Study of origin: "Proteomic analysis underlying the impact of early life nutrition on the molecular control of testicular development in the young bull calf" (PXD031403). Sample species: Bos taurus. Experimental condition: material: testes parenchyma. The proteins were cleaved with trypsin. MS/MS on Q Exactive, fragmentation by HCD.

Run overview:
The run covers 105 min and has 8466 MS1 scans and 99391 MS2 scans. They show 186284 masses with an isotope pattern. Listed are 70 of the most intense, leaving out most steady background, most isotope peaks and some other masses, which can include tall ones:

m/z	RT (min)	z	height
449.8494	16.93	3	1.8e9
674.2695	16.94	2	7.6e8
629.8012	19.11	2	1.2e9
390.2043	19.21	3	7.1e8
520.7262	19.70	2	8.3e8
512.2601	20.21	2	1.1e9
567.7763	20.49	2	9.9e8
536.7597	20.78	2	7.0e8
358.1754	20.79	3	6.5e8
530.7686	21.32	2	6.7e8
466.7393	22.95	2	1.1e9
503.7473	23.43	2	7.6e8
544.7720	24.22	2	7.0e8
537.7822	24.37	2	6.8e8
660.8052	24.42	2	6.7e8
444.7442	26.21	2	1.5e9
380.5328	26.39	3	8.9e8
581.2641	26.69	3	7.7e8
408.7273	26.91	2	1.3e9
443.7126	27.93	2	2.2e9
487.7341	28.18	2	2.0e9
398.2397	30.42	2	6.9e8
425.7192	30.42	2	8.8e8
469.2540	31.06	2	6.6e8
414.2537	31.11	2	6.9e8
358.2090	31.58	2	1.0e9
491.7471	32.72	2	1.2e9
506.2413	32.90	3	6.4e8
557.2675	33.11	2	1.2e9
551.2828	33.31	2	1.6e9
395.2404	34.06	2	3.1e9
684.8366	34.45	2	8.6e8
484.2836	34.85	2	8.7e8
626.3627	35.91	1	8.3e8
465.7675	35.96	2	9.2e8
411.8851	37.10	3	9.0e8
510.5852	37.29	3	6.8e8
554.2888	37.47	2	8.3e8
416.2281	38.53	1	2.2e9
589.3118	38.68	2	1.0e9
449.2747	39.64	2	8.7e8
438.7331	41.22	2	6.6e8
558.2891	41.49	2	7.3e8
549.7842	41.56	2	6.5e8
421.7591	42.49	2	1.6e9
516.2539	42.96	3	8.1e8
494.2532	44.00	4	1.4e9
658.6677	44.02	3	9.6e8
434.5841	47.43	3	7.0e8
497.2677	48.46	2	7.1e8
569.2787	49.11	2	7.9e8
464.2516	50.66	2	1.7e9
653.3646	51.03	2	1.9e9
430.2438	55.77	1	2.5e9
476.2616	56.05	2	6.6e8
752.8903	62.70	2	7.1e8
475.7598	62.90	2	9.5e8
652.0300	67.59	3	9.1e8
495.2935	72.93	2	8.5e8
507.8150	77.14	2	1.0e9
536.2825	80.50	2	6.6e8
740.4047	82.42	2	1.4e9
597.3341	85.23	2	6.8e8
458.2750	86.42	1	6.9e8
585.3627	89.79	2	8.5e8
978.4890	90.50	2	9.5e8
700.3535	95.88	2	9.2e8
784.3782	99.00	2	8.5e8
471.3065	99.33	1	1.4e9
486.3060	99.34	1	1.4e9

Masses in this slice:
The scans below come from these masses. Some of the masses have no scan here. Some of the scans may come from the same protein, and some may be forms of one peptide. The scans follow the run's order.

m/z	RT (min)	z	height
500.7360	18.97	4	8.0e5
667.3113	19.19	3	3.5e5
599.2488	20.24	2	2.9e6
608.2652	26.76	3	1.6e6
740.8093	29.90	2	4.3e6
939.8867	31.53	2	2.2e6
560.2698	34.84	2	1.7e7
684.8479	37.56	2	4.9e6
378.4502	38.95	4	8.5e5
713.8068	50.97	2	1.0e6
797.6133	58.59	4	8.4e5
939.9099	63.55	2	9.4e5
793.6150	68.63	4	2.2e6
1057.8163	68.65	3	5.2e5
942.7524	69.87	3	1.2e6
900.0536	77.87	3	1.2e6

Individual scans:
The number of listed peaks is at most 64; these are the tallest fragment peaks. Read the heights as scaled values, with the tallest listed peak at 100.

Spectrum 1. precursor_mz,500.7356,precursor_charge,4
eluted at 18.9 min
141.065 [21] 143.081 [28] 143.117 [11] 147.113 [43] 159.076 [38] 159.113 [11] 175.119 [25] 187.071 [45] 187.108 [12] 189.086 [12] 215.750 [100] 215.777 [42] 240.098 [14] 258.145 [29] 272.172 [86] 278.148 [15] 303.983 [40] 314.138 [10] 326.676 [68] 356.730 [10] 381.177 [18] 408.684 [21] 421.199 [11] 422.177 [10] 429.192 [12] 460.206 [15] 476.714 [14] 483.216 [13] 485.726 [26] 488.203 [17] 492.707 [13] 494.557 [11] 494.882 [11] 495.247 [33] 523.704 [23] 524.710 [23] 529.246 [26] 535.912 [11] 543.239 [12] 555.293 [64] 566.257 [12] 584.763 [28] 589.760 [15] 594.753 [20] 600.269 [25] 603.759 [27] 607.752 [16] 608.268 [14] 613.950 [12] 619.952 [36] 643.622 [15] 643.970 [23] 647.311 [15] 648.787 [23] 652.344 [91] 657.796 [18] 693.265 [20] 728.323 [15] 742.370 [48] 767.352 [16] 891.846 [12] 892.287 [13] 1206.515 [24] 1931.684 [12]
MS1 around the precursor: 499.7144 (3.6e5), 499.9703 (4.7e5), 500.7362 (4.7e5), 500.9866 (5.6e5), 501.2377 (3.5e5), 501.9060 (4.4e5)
Fragment matches: 652.344 = y6; 272.172 = y2; 326.676 = y6 2+; 555.293 = y5; 742.370 = y13 2+; 619.952 = y17 3+; 495.247 = y13 3+; 143.081 = b2; 175.119 = y1; 381.177 = int(EPPG); 278.148 = y5 2+; 643.622 = y18 3+; 314.138 = int(PSE)
Match: AAGDDSPHRQPSEPPGEPR (good, 90%)

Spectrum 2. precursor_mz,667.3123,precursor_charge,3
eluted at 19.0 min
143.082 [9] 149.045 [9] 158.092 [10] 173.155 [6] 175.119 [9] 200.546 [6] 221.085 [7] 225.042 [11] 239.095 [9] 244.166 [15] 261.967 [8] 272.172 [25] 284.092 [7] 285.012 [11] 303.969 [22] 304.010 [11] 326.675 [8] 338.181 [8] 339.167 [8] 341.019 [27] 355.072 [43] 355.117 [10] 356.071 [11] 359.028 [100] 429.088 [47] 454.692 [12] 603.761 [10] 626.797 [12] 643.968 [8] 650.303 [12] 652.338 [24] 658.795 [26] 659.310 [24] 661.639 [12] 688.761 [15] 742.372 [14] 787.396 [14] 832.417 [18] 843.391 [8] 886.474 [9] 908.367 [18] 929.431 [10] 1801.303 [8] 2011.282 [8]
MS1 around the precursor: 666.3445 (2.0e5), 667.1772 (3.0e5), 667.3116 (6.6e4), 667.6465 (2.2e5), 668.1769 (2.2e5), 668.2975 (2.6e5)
The same neutral mass as scan 1, in a different charge state and at about the same time. The peaks in common include scan 1's b2, y1, y2, y6, y6 2+ and y13 2+.
Fragment matches: 272.172 = y2; 652.338 = y6; 742.372 = y13 2+; 661.639 = precursor-NH3 3+; 158.092 = y1-NH3; 929.431 = y17 2+; 175.119 = y1; 143.082 = b2; 843.391 = y15 2+; 326.675 = y6 2+
Match: AAGDDSPHRQPSEPPGEPR (good, 90%)

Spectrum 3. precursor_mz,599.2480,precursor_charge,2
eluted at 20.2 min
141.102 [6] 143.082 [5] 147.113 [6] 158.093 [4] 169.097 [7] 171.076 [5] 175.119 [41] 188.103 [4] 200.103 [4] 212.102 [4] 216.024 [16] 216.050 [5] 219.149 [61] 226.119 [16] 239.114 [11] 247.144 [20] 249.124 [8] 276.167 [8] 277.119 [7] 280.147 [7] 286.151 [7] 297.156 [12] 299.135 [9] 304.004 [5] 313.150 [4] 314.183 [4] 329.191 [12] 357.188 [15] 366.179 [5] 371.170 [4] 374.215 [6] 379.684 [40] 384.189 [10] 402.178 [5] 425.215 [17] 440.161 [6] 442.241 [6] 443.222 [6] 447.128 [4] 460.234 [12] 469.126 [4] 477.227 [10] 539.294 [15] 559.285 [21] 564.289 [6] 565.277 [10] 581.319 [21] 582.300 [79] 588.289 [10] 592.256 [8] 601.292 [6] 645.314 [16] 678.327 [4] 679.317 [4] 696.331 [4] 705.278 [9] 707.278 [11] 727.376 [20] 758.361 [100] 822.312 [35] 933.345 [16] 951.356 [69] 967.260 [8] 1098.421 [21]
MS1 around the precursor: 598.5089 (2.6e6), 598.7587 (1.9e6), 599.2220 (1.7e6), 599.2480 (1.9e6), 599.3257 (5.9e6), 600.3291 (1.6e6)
Fragment matches: 951.356 = y8; 219.149 = a2; 822.312 = y7; 1098.421 = y9; 247.144 = b2; 933.345 = y8-H2O; 707.278 = y6; 477.227 = y4; 592.256 = y5; 147.113 = y1
Match: VFEDDDSNEK (firm, 99%)

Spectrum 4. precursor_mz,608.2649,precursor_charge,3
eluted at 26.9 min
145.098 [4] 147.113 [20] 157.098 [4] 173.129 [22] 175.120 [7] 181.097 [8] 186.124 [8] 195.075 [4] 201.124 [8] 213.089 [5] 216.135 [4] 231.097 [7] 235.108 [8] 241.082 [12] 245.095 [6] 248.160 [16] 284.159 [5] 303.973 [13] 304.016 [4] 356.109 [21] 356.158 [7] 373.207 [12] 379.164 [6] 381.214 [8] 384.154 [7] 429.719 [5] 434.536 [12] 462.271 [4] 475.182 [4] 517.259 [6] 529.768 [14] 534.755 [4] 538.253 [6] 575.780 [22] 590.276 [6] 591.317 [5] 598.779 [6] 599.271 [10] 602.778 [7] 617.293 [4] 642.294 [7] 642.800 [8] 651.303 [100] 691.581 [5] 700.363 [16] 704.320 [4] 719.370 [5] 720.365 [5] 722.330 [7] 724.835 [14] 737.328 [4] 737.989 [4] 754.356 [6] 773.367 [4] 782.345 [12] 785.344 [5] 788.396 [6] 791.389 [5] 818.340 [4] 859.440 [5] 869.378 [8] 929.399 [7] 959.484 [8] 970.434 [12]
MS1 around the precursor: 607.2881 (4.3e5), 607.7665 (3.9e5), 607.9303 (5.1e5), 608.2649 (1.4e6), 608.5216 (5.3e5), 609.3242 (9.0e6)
Fragment matches: 651.303 = y12 2+; 356.109 = b3-H2O; 147.113 = y1; 724.835 = y13 2+; 782.345 = y14 2+; 373.207 = y3; 241.082 = b2-H2O; 642.800 = y12-H2O 2+ isotope; 231.097 = a2; 642.294 = y12-H2O 2+; 602.778 = y11 2+; 538.253 = y10 2+; 517.259 = y5
Match: EEDFPERESGEGSPEK picked at isotope +1 (firm, 99%)

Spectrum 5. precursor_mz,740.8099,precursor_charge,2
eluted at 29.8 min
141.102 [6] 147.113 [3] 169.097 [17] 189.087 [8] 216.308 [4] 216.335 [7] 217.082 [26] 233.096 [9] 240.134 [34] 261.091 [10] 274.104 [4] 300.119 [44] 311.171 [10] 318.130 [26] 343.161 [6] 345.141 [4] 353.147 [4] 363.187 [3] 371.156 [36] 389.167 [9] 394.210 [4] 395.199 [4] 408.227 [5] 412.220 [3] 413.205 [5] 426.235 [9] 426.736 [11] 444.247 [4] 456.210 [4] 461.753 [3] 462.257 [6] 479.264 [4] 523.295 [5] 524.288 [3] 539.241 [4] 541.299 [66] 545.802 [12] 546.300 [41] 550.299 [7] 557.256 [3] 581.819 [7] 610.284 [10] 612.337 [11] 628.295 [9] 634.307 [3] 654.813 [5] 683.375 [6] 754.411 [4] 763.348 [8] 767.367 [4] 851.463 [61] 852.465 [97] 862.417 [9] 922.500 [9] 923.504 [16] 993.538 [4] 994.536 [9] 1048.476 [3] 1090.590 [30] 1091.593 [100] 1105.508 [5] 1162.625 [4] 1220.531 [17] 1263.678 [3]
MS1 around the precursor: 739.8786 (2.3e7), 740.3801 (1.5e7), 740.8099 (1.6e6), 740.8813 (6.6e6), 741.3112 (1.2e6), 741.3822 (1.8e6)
Fragment matches: 1220.531 = y12; 261.091 = b2; 862.417 = y8; 233.096 = a2; 763.348 = y7; 1105.508 = y11; 363.187 = y3; 1048.476 = y10; 147.113 = y1; 634.307 = y6
Match: MEDGGEVEEAASEK (good, 90%)

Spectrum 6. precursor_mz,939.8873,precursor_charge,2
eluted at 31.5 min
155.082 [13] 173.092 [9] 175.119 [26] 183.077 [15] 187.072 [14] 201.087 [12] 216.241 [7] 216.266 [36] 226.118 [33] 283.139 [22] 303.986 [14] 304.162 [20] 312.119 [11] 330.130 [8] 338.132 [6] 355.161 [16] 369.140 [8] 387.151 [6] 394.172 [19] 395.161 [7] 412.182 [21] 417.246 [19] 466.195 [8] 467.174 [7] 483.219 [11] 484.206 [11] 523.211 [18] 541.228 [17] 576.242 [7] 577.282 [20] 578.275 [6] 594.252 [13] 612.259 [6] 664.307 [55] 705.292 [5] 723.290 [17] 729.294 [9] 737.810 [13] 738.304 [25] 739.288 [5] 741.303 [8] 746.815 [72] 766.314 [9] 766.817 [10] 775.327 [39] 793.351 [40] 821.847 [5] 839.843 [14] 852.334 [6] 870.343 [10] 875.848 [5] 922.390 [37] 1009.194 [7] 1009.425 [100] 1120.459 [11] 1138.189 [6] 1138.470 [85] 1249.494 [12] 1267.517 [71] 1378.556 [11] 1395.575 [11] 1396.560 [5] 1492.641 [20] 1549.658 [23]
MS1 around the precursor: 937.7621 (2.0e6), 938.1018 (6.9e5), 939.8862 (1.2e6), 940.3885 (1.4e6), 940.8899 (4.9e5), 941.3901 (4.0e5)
Fragment matches: 1009.425 = y8; 1138.470 = y9; 746.815 = y12 2+; 1267.517 = y10; 664.307 = y5; 793.351 = y6; 775.327 = y13 2+; 922.390 = y7; 226.118 = int(PQ); 175.119 = y1; 738.304 = y12-NH3 2+; 1549.658 = y13; 283.139 = int(GPQ); 412.182 = int(EGPQ); 304.162 = y2; 577.282 = y4; 1492.641 = y12; 417.246 = y3; 723.290 = b7-H2O; 355.161 = int(PQE); 183.077 = b2-H2O; 187.072 = int(EG); 839.843 = y14 2+; 594.252 = b6-H2O; 737.810 = y12-H2O 2+; 155.082 = int(GP); 1249.494 = y10-H2O; 201.087 = b2; 484.206 = b5; 1120.459 = y9-H2O; 1395.575 = y11; 1378.556 = y11-NH3; 312.119 = b3-H2O; 870.343 = b8; 766.817 = y13-NH3 2+; 766.314 = y13-H2O 2+; 173.092 = a2; 741.303 = b7; 466.195 = b5-H2O; 369.140 = b4-H2O; 330.130 = b3; 852.334 = b8-H2O; 612.259 = b6; 387.151 = b4
Match: EAEGPQEESEESC[+57.0215]LER (firm, 99%)

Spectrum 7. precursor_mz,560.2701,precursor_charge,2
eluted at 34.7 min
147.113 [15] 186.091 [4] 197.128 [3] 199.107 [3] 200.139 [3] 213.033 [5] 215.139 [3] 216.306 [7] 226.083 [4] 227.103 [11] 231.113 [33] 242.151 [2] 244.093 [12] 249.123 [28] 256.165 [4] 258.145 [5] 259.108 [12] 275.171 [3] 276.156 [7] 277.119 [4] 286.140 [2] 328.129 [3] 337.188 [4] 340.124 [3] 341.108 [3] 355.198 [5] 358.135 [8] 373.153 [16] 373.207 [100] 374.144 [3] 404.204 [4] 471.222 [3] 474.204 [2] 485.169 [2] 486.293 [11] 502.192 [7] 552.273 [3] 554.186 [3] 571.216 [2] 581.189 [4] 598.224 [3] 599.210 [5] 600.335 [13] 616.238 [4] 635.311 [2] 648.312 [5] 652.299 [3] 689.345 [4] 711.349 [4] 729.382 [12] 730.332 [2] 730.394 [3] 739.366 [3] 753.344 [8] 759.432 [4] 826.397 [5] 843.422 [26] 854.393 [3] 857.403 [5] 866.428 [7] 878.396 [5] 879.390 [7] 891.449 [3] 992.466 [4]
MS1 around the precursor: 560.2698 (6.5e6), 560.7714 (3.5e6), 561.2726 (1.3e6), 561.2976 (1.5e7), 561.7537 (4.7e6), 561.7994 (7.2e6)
Fragment matches: 373.207 = y3; 249.123 = a2; 843.422 = y7; 373.153 = b3-H2O; 147.113 = y1; 600.335 = y5; 244.093 = int(NE); 259.108 = b2-H2O; 729.382 = y6; 486.293 = y4; 227.103 = int(PE); 358.135 = int(NEN); 502.192 = b4-H2O; 276.156 = y2; 258.145 = y2-H2O; 826.397 = y7-NH3; 355.198 = y3-H2O; 616.238 = b5-H2O; 277.119 = b2; 226.083 = int(NE-H2O); 199.107 = int(PE-CO); 340.124 = int(NEN-H2O); 471.222 = int(NENI)
Match: EFNENIPEK (firm, 99%)

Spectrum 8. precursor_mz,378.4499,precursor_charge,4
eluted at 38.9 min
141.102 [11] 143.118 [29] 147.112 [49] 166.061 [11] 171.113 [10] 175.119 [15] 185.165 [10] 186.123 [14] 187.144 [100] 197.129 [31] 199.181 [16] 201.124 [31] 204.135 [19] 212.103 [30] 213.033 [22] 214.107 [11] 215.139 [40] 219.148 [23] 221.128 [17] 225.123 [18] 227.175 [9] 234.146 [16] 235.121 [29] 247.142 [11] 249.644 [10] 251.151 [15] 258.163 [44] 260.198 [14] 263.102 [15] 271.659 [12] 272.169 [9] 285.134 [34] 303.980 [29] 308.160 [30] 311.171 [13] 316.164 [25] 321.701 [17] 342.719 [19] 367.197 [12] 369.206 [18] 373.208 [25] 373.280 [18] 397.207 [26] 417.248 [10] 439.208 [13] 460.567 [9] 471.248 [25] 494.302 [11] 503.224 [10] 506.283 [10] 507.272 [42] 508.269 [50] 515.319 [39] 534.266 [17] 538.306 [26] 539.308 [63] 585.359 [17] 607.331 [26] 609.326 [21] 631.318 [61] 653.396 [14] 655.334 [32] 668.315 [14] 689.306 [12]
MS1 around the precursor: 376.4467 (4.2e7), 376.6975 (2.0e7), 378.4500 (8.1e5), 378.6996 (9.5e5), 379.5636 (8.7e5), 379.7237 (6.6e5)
Fragment matches: 631.318 = y5; 147.112 = y1; 397.207 = y3; 316.164 = y5 2+; 471.248 = y8 2+; 534.266 = y4; 234.146 = y2
Match: LFHTAPNVPHYSK (good, 90%)

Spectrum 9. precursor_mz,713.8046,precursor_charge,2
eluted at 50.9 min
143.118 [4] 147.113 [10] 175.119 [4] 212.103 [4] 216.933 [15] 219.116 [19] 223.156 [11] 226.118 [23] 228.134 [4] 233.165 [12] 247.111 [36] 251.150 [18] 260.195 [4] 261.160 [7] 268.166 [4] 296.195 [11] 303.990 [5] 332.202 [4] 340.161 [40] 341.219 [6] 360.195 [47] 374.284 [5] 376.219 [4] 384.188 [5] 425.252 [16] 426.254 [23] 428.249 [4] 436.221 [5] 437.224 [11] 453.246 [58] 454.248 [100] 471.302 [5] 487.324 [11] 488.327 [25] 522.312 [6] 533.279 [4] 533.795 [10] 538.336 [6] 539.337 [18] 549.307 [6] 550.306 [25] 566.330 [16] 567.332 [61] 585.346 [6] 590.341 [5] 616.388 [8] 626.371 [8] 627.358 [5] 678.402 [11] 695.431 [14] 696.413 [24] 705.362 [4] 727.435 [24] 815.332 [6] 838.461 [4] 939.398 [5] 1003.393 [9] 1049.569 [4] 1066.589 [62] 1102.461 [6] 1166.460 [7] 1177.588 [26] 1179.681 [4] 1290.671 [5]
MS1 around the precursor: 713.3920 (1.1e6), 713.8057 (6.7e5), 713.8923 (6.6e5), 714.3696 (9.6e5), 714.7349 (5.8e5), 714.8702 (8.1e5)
Fragment matches: 233.165 = a2; 147.113 = y1; 1003.393 = y9; 261.160 = b2; 1166.460 = y10; 815.332 = y7; 1102.461 = y10-CH4SO; 939.398 = y9-CH4SO
Match: LFYGMSSEM[+15.9949]AM[+15.9949]K (good, 85%)

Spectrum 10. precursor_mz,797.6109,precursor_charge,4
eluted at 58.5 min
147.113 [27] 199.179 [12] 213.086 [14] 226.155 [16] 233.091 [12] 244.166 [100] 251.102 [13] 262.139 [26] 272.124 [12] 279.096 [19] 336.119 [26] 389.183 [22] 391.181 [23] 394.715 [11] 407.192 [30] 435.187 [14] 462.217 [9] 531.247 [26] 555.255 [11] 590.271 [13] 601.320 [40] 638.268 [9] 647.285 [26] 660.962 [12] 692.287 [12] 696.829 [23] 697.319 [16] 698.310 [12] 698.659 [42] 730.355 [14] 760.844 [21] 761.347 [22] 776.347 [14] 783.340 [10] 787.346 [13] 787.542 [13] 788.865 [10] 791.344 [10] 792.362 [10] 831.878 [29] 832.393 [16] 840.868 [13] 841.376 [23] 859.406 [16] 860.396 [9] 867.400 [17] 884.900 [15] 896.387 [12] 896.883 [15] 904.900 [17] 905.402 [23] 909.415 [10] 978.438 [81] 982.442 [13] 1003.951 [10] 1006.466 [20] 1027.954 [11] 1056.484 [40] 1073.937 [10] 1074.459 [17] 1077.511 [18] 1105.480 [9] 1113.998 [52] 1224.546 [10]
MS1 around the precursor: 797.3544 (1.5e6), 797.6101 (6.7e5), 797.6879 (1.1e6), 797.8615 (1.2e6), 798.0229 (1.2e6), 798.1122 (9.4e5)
Fragment matches: 601.320 = y5; 831.878 = b16 2+; 147.113 = y1; 647.285 = b12 2+; 531.247 = b15 3+; 391.181 = y3; 696.829 = b13 2+; 761.347 = b14 2+ isotope; 760.844 = b14 2+; 1006.466 = y8; 1077.511 = y9; 867.400 = b17 2+; 859.406 = y7; 730.355 = y6; 982.442 = b19 2+; 590.271 = b11 2+; 909.415 = b18-NH3 2+; 1224.546 = y10; 638.268 = b5
Match: HFSEHPGTSQANVQAAATEM[+15.9949]AFEEPIDEK (firm, 98%)

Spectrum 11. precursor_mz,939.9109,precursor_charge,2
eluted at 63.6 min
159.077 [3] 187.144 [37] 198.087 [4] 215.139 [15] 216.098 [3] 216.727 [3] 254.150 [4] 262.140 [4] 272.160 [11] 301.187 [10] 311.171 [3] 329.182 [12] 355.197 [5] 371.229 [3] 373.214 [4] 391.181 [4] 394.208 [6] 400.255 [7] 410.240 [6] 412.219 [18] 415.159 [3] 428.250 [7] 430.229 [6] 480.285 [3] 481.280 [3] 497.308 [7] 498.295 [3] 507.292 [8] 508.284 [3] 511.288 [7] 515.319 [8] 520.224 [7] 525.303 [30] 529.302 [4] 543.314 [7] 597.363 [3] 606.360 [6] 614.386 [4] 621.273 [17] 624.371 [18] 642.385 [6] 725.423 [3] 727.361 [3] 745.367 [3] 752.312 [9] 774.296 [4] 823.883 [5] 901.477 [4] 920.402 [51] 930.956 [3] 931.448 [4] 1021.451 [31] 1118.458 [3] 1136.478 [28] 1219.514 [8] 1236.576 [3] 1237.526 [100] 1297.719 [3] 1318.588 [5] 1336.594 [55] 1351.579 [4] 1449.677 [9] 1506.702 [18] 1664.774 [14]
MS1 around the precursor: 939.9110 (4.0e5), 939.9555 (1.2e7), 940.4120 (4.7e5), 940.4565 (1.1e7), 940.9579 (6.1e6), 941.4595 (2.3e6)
Fragment matches: 1219.514 = y10-NH3; 1351.579 = y11; 415.159 = b4; 159.077 = a2
Match: [+42.0106]-SGNNLDANDEFDEQLR (tentative, 60%)

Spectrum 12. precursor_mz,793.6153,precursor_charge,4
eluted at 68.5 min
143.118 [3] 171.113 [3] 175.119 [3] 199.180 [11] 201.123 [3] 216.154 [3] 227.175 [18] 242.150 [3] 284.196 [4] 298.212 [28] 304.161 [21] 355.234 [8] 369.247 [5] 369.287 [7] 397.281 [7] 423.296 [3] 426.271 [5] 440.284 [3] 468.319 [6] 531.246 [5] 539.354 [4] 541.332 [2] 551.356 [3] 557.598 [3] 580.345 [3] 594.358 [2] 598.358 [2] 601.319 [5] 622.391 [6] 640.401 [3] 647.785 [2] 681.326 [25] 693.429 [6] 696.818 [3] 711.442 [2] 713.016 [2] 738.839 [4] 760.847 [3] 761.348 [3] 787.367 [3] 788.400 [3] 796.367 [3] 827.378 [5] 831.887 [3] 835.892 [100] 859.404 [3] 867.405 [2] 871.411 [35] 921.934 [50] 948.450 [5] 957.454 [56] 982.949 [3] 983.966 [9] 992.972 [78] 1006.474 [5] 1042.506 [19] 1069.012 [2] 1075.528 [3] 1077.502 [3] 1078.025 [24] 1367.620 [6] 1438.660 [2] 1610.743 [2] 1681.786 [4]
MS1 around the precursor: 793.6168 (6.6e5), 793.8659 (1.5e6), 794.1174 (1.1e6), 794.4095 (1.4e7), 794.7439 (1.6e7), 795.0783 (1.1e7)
Compared with scan 10, the neutral mass is about 15.98 Da lighter. Recurring here: that scan's b14 2+, b15 3+, b16 2+, b17 2+, y5, y7, y8 and y9.
Fragment matches: 531.246 = b15 3+; 601.319 = y5; 1006.474 = y8; 761.348 = b14 2+ isotope; 787.367 = b15-H2O 2+; 796.367 = b15 2+; 760.847 = b14 2+; 696.818 = b13 2+; 1077.502 = y9; 831.887 = b16 2+; 859.404 = y7; 867.405 = b17 2+
Match: HFSEHPGTSQANVQAAATEMAFEEPIDEK (good, 90%)
Probably co-isolated: LLAVAATAPPDAPNREEVFDER/3 at m/z 794.41, with 175.119 = y1; 227.175 = b2; 298.212 = b3; 304.161 = y2; 397.281 = b4; 468.319 = b5; 539.354 = b6; 640.401 = b7; 711.442 = b8

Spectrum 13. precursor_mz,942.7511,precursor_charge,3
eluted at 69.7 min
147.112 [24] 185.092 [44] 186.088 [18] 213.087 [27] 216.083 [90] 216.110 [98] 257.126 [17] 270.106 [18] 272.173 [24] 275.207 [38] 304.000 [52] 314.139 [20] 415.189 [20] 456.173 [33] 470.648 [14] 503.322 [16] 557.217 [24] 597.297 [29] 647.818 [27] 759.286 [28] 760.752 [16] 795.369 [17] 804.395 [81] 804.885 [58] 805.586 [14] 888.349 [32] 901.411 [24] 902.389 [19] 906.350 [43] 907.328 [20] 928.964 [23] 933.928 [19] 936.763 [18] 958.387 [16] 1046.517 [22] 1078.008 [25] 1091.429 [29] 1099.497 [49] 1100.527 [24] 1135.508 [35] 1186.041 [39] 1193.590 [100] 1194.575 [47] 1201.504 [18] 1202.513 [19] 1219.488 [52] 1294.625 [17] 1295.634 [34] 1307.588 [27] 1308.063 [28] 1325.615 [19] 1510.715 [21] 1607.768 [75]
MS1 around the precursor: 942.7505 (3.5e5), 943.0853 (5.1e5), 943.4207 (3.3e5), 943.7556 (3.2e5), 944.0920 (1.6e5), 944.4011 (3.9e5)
Fragment matches: 1193.590 = y9; 804.395 = y13 2+; 1607.768 = y13; 1219.488 = b12; 185.092 = a2; 906.350 = b9; 1186.041 = y20 2+; 275.207 = y2; 1135.508 = y19 2+; 456.173 = b5; 888.349 = b9-H2O; 597.297 = y9 2+; 1091.429 = b11; 759.286 = b8; 647.818 = y10 2+; 213.087 = b2; 1307.588 = y23 2+; 1078.008 = y18 2+; 557.217 = b6; 147.112 = y1; 1510.715 = y12; 270.106 = b3; 186.088 = int(GQ); 936.763 = precursor-H2O 3+; 1294.625 = y10; 257.126 = int(QQ); 795.369 = y13-H2O 2+; 503.322 = y4
Match: DPGGETDSFGQQPTDTPYEWDLDKK (good, 95%); alternatively PDGGETDSFGQQPTDTPYEWDLDKK (speculative, 5%)

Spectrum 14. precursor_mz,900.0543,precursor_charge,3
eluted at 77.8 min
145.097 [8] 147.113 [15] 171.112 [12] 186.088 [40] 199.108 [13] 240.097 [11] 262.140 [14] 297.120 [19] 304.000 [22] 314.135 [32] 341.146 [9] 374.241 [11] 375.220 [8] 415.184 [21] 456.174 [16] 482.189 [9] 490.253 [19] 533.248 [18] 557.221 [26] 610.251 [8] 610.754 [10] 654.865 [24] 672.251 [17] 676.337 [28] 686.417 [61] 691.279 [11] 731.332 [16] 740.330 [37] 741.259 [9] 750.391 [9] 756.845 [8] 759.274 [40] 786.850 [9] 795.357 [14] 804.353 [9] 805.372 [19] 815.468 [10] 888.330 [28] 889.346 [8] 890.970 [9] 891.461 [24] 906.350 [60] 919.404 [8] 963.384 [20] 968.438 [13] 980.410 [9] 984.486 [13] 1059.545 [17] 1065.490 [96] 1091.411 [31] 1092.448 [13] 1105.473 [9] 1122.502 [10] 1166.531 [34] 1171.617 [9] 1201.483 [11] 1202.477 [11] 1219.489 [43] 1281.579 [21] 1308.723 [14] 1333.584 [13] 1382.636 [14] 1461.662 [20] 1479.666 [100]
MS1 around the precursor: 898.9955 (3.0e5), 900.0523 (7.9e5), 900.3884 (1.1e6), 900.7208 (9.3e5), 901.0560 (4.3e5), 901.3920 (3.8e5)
Against scan 13, the neutral mass is about 128.09 Da lighter. The peaks in common include scan 13's b5, b6, b8, b9, b12 and y1. Moved by the same mass, divided by the ion's charge: scan 13's y9 to 1065.490 (y8 here), y9 2+ to 533.248 (y8 2+ here), y10 to 1166.531 (y9 here), y13 to 1479.666 (y12 here).
Fragment matches: 1479.666 = y12; 1065.490 = y8; 906.350 = b9; 1219.489 = b12; 759.274 = b8; 186.088 = int(GQ); 740.330 = y12 2+; 1166.531 = y9; 314.135 = int(PTD); 676.337 = y5; 888.330 = b9-H2O; 557.221 = b6; 1281.579 = y10; 415.184 = int(PTDT); 1461.662 = y12-H2O; 963.384 = b10; 490.253 = y4; 805.372 = y6; 533.248 = y8 2+; 672.251 = b7; 456.174 = b5; 731.332 = y12-H2O 2+; 147.113 = y1; 795.357 = y13-H2O 2+; 262.140 = y2; 968.438 = y7; 199.108 = int(PT); 171.112 = int(PT-CO); 1202.477 = b12-NH3; 1201.483 = b12-H2O; 741.259 = b8-H2O; 341.146 = int(PGGE); 804.353 = y13 2+; 375.220 = y3
Match: DPGGETDSFGQQPTDTPYEWDLDK (good, 85%); alternatively PDGGETDSFGQQPTDTPYEWDLDK (speculative, 15%)

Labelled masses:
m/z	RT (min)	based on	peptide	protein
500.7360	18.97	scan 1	AAGDDSPHRQPSEPPGEPR	MYEF2
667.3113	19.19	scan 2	AAGDDSPHRQPSEPPGEPR	MYEF2
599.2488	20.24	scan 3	VFEDDDSNEK	HTATSF1
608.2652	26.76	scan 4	EEDFPERESGEGSPEK picked at isotope +1	HTATSF1
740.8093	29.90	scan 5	MEDGGEVEEAASEK	HTATSF1
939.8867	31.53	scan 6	EAEGPQEESEESC[+57.0215]LER	HTATSF1
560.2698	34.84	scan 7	EFNENIPEK	HTATSF1
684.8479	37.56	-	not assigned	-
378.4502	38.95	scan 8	LFHTAPNVPHYSK	METAP1
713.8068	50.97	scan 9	LFYGMSSEM[+15.9949]AM[+15.9949]K	GMPR2
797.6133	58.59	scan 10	HFSEHPGTSQANVQAAATEM[+15.9949]AFEEPIDEK	HTATSF1
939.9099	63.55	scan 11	[+42.0106]-SGNNLDANDEFDEQLR (uncertain)	HTATSF1, if the peptide is right
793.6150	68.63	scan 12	HFSEHPGTSQANVQAAATEMAFEEPIDEK	HTATSF1
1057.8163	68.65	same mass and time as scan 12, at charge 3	HFSEHPGTSQANVQAAATEMAFEEPIDEK	HTATSF1
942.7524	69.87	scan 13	DPGGETDSFGQQPTDTPYEWDLDKK	HTATSF1
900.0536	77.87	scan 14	DPGGETDSFGQQPTDTPYEWDLDK	HTATSF1

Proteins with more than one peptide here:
- Scans 3, 4, 5, 6, 7, 10, 12, 13 and 14: 8 peptides of 17S U2 SnRNP complex component HTATSF1 (HTATSF1, A0A3Q1ML81). These scans cover residues 33-57, 401-429, 434-447, 457-472, 484-499, 599-607 and 714-723 of its 773 residues. Scan 11 may belong here too.